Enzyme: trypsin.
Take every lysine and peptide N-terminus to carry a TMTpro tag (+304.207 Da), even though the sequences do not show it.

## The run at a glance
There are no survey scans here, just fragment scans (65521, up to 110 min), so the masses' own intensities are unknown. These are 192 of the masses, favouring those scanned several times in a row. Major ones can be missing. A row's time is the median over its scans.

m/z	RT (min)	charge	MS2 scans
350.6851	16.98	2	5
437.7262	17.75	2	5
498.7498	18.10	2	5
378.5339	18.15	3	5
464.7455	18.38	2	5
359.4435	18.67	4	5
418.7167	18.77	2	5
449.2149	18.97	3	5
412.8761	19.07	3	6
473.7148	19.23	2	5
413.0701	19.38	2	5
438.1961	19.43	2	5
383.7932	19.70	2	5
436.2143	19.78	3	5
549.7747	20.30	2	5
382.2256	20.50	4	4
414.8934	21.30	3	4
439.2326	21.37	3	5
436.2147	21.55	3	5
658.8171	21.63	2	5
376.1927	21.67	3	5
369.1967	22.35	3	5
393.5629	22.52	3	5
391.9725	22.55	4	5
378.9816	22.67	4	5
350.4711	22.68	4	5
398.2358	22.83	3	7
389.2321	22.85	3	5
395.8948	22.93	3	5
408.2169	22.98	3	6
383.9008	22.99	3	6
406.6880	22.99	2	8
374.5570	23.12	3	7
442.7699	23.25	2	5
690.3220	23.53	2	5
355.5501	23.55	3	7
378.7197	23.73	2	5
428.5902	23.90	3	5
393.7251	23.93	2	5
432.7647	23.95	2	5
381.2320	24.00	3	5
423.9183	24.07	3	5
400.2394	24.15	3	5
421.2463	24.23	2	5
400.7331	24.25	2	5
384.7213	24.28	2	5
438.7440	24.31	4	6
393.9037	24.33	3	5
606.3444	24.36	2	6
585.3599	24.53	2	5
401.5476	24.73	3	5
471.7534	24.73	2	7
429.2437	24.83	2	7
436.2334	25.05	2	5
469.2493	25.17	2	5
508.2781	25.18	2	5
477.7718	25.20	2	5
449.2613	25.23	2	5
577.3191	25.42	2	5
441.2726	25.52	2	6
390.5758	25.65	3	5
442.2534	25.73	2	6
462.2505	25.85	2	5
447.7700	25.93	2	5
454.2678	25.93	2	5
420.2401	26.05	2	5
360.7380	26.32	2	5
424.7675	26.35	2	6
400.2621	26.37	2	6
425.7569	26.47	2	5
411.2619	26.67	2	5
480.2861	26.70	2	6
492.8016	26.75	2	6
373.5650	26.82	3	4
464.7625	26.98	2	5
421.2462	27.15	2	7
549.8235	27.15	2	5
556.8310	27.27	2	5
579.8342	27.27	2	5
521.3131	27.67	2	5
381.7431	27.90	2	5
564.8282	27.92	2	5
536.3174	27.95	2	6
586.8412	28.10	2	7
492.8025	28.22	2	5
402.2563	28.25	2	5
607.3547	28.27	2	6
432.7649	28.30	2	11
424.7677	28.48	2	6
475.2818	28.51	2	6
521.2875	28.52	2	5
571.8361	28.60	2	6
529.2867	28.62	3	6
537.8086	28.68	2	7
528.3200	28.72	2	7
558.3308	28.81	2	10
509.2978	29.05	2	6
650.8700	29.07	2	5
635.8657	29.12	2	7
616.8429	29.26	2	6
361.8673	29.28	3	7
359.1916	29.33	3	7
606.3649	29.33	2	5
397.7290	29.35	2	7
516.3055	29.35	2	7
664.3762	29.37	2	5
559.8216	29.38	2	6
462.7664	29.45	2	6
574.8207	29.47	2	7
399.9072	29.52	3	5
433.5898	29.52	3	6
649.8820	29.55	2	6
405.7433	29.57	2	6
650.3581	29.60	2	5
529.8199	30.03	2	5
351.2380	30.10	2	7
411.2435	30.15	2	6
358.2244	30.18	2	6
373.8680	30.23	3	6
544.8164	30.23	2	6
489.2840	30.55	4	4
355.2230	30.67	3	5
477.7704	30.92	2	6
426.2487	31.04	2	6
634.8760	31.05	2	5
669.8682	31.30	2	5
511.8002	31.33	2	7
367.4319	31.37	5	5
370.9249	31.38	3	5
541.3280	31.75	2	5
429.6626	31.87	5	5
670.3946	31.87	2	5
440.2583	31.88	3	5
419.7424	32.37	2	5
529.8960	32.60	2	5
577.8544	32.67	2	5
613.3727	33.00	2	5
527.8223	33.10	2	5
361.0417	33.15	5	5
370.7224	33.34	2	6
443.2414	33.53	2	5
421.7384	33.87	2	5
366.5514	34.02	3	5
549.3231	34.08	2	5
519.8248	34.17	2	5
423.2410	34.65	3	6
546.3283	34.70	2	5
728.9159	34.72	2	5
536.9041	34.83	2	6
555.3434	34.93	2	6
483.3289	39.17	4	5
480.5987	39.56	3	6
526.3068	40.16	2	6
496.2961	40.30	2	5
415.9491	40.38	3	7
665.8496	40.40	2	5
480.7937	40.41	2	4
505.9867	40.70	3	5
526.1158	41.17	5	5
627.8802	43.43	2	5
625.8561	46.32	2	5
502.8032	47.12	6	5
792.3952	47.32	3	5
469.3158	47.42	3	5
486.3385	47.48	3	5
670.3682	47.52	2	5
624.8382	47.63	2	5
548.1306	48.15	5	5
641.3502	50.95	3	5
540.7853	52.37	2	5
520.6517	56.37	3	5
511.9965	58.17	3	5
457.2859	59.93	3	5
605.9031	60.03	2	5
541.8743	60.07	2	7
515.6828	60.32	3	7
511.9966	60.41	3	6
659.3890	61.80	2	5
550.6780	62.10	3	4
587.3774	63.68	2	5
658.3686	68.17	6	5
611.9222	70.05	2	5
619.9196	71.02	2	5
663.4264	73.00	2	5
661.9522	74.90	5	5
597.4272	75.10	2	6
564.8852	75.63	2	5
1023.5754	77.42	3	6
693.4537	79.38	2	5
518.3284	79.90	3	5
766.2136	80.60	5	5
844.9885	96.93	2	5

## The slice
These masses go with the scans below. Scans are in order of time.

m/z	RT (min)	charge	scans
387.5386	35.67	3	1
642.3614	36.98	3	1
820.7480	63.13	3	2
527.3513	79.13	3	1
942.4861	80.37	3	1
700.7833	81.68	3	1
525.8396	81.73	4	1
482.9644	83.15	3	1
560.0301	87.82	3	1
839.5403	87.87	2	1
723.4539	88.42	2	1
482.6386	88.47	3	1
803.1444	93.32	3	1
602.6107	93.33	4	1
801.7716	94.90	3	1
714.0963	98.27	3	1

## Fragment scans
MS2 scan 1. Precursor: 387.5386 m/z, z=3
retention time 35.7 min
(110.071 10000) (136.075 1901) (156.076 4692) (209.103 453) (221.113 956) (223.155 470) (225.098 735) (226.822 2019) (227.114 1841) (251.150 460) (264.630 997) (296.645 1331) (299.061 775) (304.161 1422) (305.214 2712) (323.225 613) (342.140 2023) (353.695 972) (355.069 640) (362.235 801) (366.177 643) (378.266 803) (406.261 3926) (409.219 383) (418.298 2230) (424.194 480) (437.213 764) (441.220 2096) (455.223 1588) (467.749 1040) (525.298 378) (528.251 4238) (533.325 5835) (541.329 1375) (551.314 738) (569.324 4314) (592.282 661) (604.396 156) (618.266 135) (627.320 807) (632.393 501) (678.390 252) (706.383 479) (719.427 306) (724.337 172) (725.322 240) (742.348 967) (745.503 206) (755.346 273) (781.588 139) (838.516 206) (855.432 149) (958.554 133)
Possible identities: {"TYHIDAH": "near certain"}
Fragment annotation:
immonium H 110.071
immonium Y 136.075
y1 156.076
y2-H2O 209.103
int. HI-CO 223.155
y2 227.114
int. HI 251.150
y5++ 296.645
whole tag 305.214
y3 342.140
b3++ 353.695
int. HID 366.177
a1 378.266
b1 406.261
y4-H2O 437.213
y4 455.223
b5++ 467.749
a2 541.329
b2-H2O 551.314
b2 569.324
y5 592.282
a3 678.390
b3 706.383
y6 755.346

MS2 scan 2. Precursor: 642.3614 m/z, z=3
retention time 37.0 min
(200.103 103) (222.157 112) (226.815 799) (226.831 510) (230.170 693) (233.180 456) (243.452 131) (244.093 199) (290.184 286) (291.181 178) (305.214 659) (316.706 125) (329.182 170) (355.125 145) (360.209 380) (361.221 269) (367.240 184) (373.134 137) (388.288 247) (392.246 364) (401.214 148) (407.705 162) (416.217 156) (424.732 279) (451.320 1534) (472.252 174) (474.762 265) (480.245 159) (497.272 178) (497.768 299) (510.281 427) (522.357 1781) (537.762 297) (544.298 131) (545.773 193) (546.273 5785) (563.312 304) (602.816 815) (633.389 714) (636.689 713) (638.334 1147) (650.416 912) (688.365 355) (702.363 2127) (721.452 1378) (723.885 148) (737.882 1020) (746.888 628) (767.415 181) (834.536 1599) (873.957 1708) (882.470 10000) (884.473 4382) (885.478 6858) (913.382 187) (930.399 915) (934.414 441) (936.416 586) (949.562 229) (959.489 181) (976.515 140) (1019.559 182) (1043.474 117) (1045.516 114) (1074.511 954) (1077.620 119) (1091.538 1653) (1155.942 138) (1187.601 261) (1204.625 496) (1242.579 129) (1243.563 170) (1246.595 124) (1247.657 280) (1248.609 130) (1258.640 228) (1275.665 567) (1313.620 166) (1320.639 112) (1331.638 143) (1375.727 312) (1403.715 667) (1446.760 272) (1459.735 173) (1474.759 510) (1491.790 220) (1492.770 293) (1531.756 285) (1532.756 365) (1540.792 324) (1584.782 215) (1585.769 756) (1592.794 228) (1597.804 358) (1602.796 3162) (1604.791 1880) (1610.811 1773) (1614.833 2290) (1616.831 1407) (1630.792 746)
Possible identities: {"SGNREQDIAQAK": "near certain"}
Fragment annotation:
whole tag 305.214
int. EQD-H2O 355.125
b4++ 360.209
int. EQD 373.134
b1 392.246
b5-NH3++ 416.217
b5++ 424.732
y1 451.320
b6-NH3++ 480.245
y2 522.357
b7-NH3++ 537.762
b7++ 546.273
b3 563.312
b8++ 602.816
y3-NH3 633.389
parent-NH3+++ 636.689
b9++ 638.334
y3 650.416
b10++ 702.363
y4 721.452
b11++ 737.882
y11++ 767.415
y5 834.536
y6 949.562
b6-NH3 959.489
b6 976.515
b7-NH3 1074.511
y7 1077.620
b7 1091.538
b8-NH3 1187.601
b8 1204.625
b9-NH3 1258.640
b9 1275.665
a10 1375.727
b10 1403.715
a11 1446.760
b11 1474.759

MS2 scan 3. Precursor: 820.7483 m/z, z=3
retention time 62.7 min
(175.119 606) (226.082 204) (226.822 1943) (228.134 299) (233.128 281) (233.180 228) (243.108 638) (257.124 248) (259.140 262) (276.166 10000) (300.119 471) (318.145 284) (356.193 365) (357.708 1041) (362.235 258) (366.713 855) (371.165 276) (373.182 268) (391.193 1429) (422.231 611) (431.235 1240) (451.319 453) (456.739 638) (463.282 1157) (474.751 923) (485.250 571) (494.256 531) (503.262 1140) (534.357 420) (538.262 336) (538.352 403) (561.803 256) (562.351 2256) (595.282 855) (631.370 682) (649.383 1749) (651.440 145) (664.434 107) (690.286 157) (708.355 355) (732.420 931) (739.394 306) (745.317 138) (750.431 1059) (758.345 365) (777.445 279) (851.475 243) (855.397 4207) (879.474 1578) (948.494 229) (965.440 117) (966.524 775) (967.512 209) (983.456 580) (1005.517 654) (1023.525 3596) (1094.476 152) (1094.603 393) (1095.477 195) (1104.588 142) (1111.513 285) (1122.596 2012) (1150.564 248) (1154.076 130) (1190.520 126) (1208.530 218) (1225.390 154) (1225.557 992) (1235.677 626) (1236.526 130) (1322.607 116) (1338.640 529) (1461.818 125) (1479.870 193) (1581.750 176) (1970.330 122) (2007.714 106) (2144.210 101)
Possible identities: {"GTVSTESGVLNQQPYGFN[Deamidated]TR": "near certain"}
Fragment annotation:
y1 175.119
int. LN 228.134
int. NQ 243.108
int. QQ 257.124
y2-NH3 259.140
y2 276.166
int. PYG 318.145
int. LNQ 356.193
b1 362.235
y6-NH3++ 371.165
y3-H2O 373.182
y3 391.193
b2 463.282
a3 534.357
y4 538.262
b3 562.351
y5 595.282
b4-H2O 631.370
b4 649.383
b5-H2O 732.420
b5 750.431
y6 758.345
a6 851.475
y7 855.397
b6 879.474
b7-H2O 948.494
y8-H2O 965.440
y8 983.456
b8-H2O 1005.517
b8 1023.525
a9 1094.603
b9-H2O 1104.588
y9 1111.513
b9 1122.596
y10-NH3 1208.530
y10 1225.557
b10 1235.677
y11 1338.640
y14 1581.750

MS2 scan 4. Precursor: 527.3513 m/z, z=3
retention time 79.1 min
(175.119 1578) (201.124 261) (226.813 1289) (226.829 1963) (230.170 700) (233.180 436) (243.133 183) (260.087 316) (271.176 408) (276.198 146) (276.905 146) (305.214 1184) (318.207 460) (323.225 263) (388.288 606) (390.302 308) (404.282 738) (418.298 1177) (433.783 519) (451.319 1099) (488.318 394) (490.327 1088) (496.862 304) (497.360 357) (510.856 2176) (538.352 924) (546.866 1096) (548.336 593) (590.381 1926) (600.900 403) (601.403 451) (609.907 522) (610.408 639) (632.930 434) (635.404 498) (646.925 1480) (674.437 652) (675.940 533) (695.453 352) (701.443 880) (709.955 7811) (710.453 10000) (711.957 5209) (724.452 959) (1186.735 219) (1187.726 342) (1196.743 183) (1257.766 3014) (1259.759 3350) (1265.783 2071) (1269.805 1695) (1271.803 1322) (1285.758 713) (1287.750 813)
Possible identities: {"EKLLSLLR": "very likely"}
Fragment annotation:
y1 175.119
y2-NH3 271.176
whole tag 305.214
b2++ 433.783
y4 488.318
b3++ 490.327
b4-NH3++ 538.352
b4++ 546.866
b5++ 590.381
y5 601.403
b6++ 646.925

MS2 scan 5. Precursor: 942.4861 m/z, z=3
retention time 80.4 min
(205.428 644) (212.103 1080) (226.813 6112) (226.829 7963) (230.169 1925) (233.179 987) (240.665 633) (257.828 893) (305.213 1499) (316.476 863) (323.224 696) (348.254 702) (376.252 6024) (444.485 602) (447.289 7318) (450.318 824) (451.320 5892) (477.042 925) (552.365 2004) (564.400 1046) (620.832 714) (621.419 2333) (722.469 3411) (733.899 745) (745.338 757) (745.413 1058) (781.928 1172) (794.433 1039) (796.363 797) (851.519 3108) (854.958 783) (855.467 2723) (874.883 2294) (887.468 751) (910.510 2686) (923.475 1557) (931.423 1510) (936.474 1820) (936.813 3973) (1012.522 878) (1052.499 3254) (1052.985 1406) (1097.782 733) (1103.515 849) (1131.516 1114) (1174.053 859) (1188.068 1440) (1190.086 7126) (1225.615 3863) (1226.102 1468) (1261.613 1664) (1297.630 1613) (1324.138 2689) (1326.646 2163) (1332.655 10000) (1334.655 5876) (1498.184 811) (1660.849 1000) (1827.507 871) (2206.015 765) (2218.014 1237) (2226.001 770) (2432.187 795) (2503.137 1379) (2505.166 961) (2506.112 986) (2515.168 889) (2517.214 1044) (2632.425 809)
Possible identities: not identified

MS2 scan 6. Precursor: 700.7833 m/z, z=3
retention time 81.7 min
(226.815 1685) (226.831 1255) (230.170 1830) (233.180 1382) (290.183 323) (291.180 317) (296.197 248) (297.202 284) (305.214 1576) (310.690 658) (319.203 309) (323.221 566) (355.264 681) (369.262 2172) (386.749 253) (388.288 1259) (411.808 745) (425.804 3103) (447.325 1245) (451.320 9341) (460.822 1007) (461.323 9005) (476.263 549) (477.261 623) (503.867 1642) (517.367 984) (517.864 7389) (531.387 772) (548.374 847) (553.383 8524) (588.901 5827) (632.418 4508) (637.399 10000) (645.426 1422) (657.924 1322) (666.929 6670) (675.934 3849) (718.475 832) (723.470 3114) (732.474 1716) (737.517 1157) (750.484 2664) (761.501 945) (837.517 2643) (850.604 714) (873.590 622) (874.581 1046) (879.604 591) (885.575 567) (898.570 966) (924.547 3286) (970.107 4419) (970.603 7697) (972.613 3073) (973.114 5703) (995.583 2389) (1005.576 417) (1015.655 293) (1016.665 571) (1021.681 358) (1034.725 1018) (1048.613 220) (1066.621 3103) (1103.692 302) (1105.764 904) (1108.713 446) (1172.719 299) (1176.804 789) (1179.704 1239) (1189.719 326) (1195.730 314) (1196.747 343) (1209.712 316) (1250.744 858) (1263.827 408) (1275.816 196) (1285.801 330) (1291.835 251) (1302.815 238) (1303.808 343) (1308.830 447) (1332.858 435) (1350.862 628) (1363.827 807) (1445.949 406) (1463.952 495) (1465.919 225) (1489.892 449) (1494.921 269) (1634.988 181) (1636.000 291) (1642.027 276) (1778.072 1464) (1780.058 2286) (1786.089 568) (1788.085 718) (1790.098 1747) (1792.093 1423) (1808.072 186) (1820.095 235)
Possible identities: {"KLAIAASSLWK": "near certain"}
Fragment annotation:
whole tag 305.214
y2-NH3++ 310.690
y2++ 319.203
b1++ 369.262
b2++ 425.804
y1 451.320
b3++ 461.323
b4++ 517.864
b5++ 553.383
b6++ 588.901
b7++ 632.418
y2 637.399
b8-H2O++ 666.929
b8++ 675.934
b9-H2O++ 723.470
b9++ 732.474
b1 737.517
y3 750.484
y4 837.517
b2 850.604
y5 924.547
y6 995.583
b4 1034.725
y7-H2O 1048.613
y7 1066.621
b5 1105.764
b6 1176.804
y8 1179.704
y9 1250.744
b7 1263.827
b8-H2O 1332.858
b8 1350.862
y10 1363.827
b9 1463.952

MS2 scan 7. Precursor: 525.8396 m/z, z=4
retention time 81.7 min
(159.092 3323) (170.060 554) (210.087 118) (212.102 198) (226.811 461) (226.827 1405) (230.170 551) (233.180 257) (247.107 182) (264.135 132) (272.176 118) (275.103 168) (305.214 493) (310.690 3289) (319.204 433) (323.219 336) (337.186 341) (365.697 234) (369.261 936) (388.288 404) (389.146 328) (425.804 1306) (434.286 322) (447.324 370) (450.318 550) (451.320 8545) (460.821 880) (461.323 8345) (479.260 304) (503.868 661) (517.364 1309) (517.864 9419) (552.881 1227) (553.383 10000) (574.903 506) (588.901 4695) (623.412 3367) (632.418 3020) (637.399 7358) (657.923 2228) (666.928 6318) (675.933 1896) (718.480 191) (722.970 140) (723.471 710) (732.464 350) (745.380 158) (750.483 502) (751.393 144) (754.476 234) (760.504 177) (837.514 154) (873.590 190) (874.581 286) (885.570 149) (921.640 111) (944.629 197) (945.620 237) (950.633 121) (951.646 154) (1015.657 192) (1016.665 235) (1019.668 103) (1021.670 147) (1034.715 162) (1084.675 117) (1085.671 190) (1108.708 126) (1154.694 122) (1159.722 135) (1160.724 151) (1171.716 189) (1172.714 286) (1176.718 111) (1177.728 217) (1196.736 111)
Same neutral mass as scan 6, in a different charge state and at about the same time. The peaks in common include scan 6's b6++, b7++, b8++, y1, y2, y2++, y3 and y4.
Possible identities: {"KLAIAASSLWK": "near certain"}
Fragment annotation:
immonium W 159.092
whole tag 305.214
y2-NH3++ 310.690
y2++ 319.204
b1++ 369.261
b2++ 425.804
y1 451.320
b3++ 461.323
b4++ 517.864
b5++ 553.383
b6++ 588.901
b7-H2O++ 623.412
b7++ 632.418
y2 637.399
b8-H2O++ 666.928
b8++ 675.933
b9-H2O++ 723.471
y3 750.483
y4 837.514
b3 921.640
b4 1034.715

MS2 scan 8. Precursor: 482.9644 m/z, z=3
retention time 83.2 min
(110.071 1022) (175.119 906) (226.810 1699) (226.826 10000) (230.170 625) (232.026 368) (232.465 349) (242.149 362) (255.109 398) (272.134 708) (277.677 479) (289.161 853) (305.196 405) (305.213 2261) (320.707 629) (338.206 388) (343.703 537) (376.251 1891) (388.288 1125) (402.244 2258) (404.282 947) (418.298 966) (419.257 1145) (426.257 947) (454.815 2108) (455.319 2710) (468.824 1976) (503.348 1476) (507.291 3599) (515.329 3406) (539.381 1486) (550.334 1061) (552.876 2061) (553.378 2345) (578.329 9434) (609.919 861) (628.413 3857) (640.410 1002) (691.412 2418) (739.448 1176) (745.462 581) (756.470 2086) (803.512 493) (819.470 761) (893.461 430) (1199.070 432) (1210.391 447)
Possible identities: {"AMAIQLIINR": "near certain"}
Fragment annotation:
y1 175.119
int. IQ 242.149
y2-NH3 272.134
y2 289.161
whole tag 305.213
b1 376.251
y3 402.244
b2 507.291
y4 515.329
a3 550.334
b3 578.329
y5 628.413
b4 691.412
y6-NH3 739.448
y6 756.470
b5 819.470

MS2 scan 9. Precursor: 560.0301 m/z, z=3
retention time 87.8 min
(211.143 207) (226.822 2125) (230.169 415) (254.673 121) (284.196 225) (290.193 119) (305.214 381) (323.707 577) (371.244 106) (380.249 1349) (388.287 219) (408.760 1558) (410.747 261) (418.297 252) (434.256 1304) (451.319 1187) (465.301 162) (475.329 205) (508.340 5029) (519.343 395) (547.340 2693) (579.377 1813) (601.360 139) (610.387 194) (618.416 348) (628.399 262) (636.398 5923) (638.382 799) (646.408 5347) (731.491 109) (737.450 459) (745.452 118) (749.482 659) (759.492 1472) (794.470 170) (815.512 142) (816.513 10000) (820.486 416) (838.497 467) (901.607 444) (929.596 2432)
Possible identities: {"EIVLGLLGAGK": "near certain"}
Fragment annotation:
y2++ 254.673
int. LGL 284.196
y3++ 290.193
whole tag 305.214
b1 434.256
y1 451.319
y2 508.340
a2 519.343
b2 547.340
y3 579.377
a3 618.416
b3-H2O 628.399
y4 636.398
b3 646.408
y5 749.482
b4 759.492
b5 816.513
a6 901.607
b6 929.596

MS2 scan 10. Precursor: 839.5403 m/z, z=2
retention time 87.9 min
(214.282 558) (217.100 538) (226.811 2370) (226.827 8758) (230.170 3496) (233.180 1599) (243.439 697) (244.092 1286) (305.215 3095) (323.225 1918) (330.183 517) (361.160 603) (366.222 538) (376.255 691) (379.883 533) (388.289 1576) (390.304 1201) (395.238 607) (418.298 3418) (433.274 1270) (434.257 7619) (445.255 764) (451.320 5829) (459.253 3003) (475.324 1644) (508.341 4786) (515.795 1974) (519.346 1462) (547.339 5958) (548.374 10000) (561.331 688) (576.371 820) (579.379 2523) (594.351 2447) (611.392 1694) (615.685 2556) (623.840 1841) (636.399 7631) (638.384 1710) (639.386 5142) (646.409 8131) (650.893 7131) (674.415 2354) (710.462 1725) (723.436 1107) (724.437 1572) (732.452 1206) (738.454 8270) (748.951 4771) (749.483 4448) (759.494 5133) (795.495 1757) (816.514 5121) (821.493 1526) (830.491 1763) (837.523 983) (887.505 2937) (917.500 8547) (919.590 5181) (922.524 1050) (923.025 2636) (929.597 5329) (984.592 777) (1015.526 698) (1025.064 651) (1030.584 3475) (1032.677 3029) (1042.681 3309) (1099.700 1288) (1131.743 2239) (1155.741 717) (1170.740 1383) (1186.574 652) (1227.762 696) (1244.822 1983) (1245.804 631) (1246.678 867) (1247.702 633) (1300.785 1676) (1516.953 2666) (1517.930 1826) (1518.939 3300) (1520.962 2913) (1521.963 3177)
Same neutral mass as scan 9, at another charge and at about the same time. Recurring here: scan 9's b4, b5, b6, y1, y2, y3, y4 and y5.
Possible identities: {"EIVLGLLGAGK": "near certain"}
Fragment annotation:
whole tag 305.215
b1 434.257
y1 451.320
y2 508.341
a2 519.346
b2 547.339
y3 579.379
y4 636.399
b3 646.409
y5-NH3 732.452
y5 749.483
b4 759.494
b5 816.514
y7 919.590
b6 929.597
y8 1032.677
b7 1042.681
b8 1099.700
y9 1131.743
b9 1170.740
b10 1227.762
y10 1244.822

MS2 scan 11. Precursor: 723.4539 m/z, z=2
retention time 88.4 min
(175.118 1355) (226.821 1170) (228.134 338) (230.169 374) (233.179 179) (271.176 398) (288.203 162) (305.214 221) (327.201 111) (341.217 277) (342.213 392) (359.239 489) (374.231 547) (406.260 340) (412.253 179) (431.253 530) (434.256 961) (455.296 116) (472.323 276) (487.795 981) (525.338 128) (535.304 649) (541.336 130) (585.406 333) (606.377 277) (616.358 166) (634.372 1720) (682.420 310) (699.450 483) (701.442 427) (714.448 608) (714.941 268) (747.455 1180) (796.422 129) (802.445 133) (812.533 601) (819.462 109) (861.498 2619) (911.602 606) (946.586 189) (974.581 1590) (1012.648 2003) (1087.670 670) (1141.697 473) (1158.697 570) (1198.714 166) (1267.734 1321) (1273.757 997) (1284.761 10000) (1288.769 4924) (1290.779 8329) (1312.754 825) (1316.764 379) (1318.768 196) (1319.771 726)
Possible identities: {"ETVLNLLALR": "near certain"}
Fragment annotation:
y1 175.118
y2-NH3 271.176
y2 288.203
whole tag 305.214
int. VLN 327.201
int. LNL 341.217
y3-NH3 342.213
y3 359.239
a1 406.260
int. NLLA 412.253
b1 434.256
y4-NH3 455.296
y4 472.323
b2 535.304
y5 585.406
a3 606.377
b3-H2O 616.358
b3 634.372
y6-NH3 682.420
y6 699.450
parent-H2O++ 714.448
parent-NH3++ 714.941
b4 747.455
y7 812.533
b5 861.498
y8 911.602
a6 946.586
b6 974.581
y9 1012.648
b7 1087.670
b8 1158.697

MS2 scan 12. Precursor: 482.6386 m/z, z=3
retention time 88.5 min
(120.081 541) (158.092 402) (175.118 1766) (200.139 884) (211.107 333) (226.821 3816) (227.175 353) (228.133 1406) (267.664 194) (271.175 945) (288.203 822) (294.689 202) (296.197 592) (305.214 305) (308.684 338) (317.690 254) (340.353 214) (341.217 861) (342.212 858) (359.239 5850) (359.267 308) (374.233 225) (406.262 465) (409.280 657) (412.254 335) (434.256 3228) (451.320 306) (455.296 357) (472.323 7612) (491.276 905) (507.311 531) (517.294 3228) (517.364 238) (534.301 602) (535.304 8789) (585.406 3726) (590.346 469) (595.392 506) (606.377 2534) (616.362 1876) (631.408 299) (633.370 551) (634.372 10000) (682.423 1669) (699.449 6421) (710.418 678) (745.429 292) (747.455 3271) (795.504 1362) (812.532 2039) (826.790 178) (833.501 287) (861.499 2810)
Same neutral mass as scan 11, in a different charge state and at about the same time. Recurring here: that scan's b5, y1, y2, y3, y4, y5, y6 and y7.
Possible identities: {"ETVLNLLALR": "near certain"}
Fragment annotation:
y1-NH3 158.092
y1 175.118
int. LN-CO 200.139
int. LL 227.175
int. LN 228.133
y2-NH3 271.175
y2 288.203
whole tag 305.214
int. LNL 341.217
y3-NH3 342.212
y3 359.239
a1 406.262
int. NLLA 412.254
b1 434.256
y4-NH3 455.296
y4 472.323
a2 507.311
b2-H2O 517.294
b2 535.304
y5 585.406
a3 606.377
b3-H2O 616.362
b3 634.372
y6-NH3 682.423
y6 699.449
b4 747.455
y7-NH3 795.504
y7 812.532
a5 833.501
b5 861.499

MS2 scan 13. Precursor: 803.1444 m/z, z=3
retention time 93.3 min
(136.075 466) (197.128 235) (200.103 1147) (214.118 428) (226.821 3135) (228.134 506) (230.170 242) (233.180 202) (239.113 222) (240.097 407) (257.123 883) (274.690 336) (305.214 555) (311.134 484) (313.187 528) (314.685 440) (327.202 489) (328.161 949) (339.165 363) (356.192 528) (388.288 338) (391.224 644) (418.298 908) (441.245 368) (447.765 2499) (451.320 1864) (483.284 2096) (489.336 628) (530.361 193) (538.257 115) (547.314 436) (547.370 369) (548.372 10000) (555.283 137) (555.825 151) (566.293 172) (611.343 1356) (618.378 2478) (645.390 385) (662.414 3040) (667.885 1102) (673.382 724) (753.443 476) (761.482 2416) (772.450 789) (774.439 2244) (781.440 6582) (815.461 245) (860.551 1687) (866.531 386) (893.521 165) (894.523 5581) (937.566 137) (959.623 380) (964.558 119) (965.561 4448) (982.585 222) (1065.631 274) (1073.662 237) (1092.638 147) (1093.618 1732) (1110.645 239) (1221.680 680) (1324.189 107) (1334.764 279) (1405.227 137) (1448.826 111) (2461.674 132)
Possible identities: {"LAEYIAQQLNVVVNPK": "near certain"}
Fragment annotation:
immonium Y 136.075
int. AQ 200.103
int. NV 214.118
int. LN 228.134
int. QQ 257.123
y2++ 274.690
whole tag 305.214
int. IAQ 313.187
int. LNV 327.202
int. AQQ 328.161
int. QLN 356.192
b1 418.298
int. IAQQ 441.245
y1 451.320
b2 489.336
y2-H2O 530.361
y2 548.372
b3 618.378
y3-NH3 645.390
y3 662.414
a4 753.443
y4 761.482
b4 781.440
y5 860.551
a5 866.531
b5 894.523
a6 937.566
y6 959.623
b6 965.561
a7 1065.631
y7 1073.662
b7 1093.618
b8 1221.680
b9 1334.764

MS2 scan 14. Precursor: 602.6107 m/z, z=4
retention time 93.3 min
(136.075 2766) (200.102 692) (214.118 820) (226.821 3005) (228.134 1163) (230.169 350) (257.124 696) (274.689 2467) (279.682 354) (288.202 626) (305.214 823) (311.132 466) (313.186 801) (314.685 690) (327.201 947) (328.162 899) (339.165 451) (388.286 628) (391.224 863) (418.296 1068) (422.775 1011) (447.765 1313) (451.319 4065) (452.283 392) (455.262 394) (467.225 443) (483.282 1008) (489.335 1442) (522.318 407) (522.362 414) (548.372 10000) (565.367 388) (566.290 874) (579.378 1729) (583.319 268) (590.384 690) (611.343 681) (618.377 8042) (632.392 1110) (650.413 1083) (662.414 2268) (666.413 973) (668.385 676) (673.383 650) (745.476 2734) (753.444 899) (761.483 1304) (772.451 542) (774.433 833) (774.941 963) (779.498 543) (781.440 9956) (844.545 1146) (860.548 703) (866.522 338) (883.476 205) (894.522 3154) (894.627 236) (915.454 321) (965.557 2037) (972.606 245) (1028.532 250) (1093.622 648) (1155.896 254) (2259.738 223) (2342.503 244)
Same neutral mass as scan 13, at another charge and at about the same time. The peaks in common include that scan's b6, b7, y1, y2, y2++, y3, y4 and y5.
Possible identities: {"LAEYIAQQLNVVVNPK": "near certain"}
Fragment annotation:
immonium Y 136.075
int. AQ 200.102
int. NV 214.118
int. LN 228.134
int. QQ 257.124
y2++ 274.689
whole tag 305.214
int. IAQ 313.186
int. LNV 327.201
int. AQQ 328.162
b1 418.296
y1 451.319
int. QLNV 455.262
b2 489.335
y2 548.372
a3 590.384
b3 618.377
y3 662.414
a4 753.444
y4 761.483
b4 781.440
y5 860.548
b5 894.522
b6 965.557
b7 1093.622
Likely co-fragmented peptide: IDVIVQALAGAK, charge 3, m/z 602.72; its peaks: y3 579.378, b3 632.392, y4 650.413, b4 745.476, b5 844.545, b6 972.606

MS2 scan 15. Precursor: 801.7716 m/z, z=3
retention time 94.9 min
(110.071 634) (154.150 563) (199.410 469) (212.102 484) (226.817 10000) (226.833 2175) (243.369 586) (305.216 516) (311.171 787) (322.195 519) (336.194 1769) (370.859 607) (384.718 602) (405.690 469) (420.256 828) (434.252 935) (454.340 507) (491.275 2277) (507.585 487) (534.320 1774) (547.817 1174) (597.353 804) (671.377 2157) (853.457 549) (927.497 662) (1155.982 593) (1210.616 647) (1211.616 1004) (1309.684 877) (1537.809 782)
Possible identities: {"GTAHPVNIVVEEIFTVMSR": "very likely"}
Fragment annotation:
immonium H 110.071
whole tag 305.216
int. PVN 311.171
b4++ 336.194
b5++ 384.718
b6++ 434.252
b7++ 491.275
b3 534.320
b8++ 547.817
b9++ 597.353
b4 671.377
y7 853.457
y10 1210.616
y11 1309.684

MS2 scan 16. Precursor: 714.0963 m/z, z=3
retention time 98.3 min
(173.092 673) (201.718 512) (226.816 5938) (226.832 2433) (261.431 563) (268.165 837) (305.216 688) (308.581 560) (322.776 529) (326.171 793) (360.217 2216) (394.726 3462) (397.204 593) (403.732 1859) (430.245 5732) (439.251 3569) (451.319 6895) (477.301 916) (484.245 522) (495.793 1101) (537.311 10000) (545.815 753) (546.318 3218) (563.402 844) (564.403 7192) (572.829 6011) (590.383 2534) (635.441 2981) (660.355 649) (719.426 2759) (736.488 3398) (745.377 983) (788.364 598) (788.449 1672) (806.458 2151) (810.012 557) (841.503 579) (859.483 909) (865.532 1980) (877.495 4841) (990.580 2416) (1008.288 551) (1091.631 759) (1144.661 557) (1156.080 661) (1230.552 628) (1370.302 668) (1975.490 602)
Possible identities: {"TAIESALTALETALK": "near certain"}
Fragment annotation:
int. TA 173.092
whole tag 305.216
y1 451.319
b2 477.301
y2 564.403
b3 590.383
y3 635.441
b4 719.426
y4 736.488
b5-H2O 788.449
b5 806.458
b6-H2O 859.483
y5 865.532
b6 877.495
b7 990.580
b8 1091.631
b9-H2O 1144.661

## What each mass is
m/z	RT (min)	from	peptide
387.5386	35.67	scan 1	TYHIDAH
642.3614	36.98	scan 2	SGNREQDIAQAK
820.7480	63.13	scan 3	GTVSTESGVLNQQPYGFN[Deamidated]TR
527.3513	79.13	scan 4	EKLLSLLR
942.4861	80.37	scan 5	no label
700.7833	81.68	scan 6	KLAIAASSLWK
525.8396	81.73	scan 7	KLAIAASSLWK
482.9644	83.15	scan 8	AMAIQLIINR
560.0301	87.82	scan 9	EIVLGLLGAGK
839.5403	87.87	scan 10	EIVLGLLGAGK
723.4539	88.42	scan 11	ETVLNLLALR
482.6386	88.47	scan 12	ETVLNLLALR
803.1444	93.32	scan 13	LAEYIAQQLNVVVNPK
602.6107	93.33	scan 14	LAEYIAQQLNVVVNPK
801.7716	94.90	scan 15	GTAHPVNIVVEEIFTVMSR
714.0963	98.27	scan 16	TAIESALTALETALK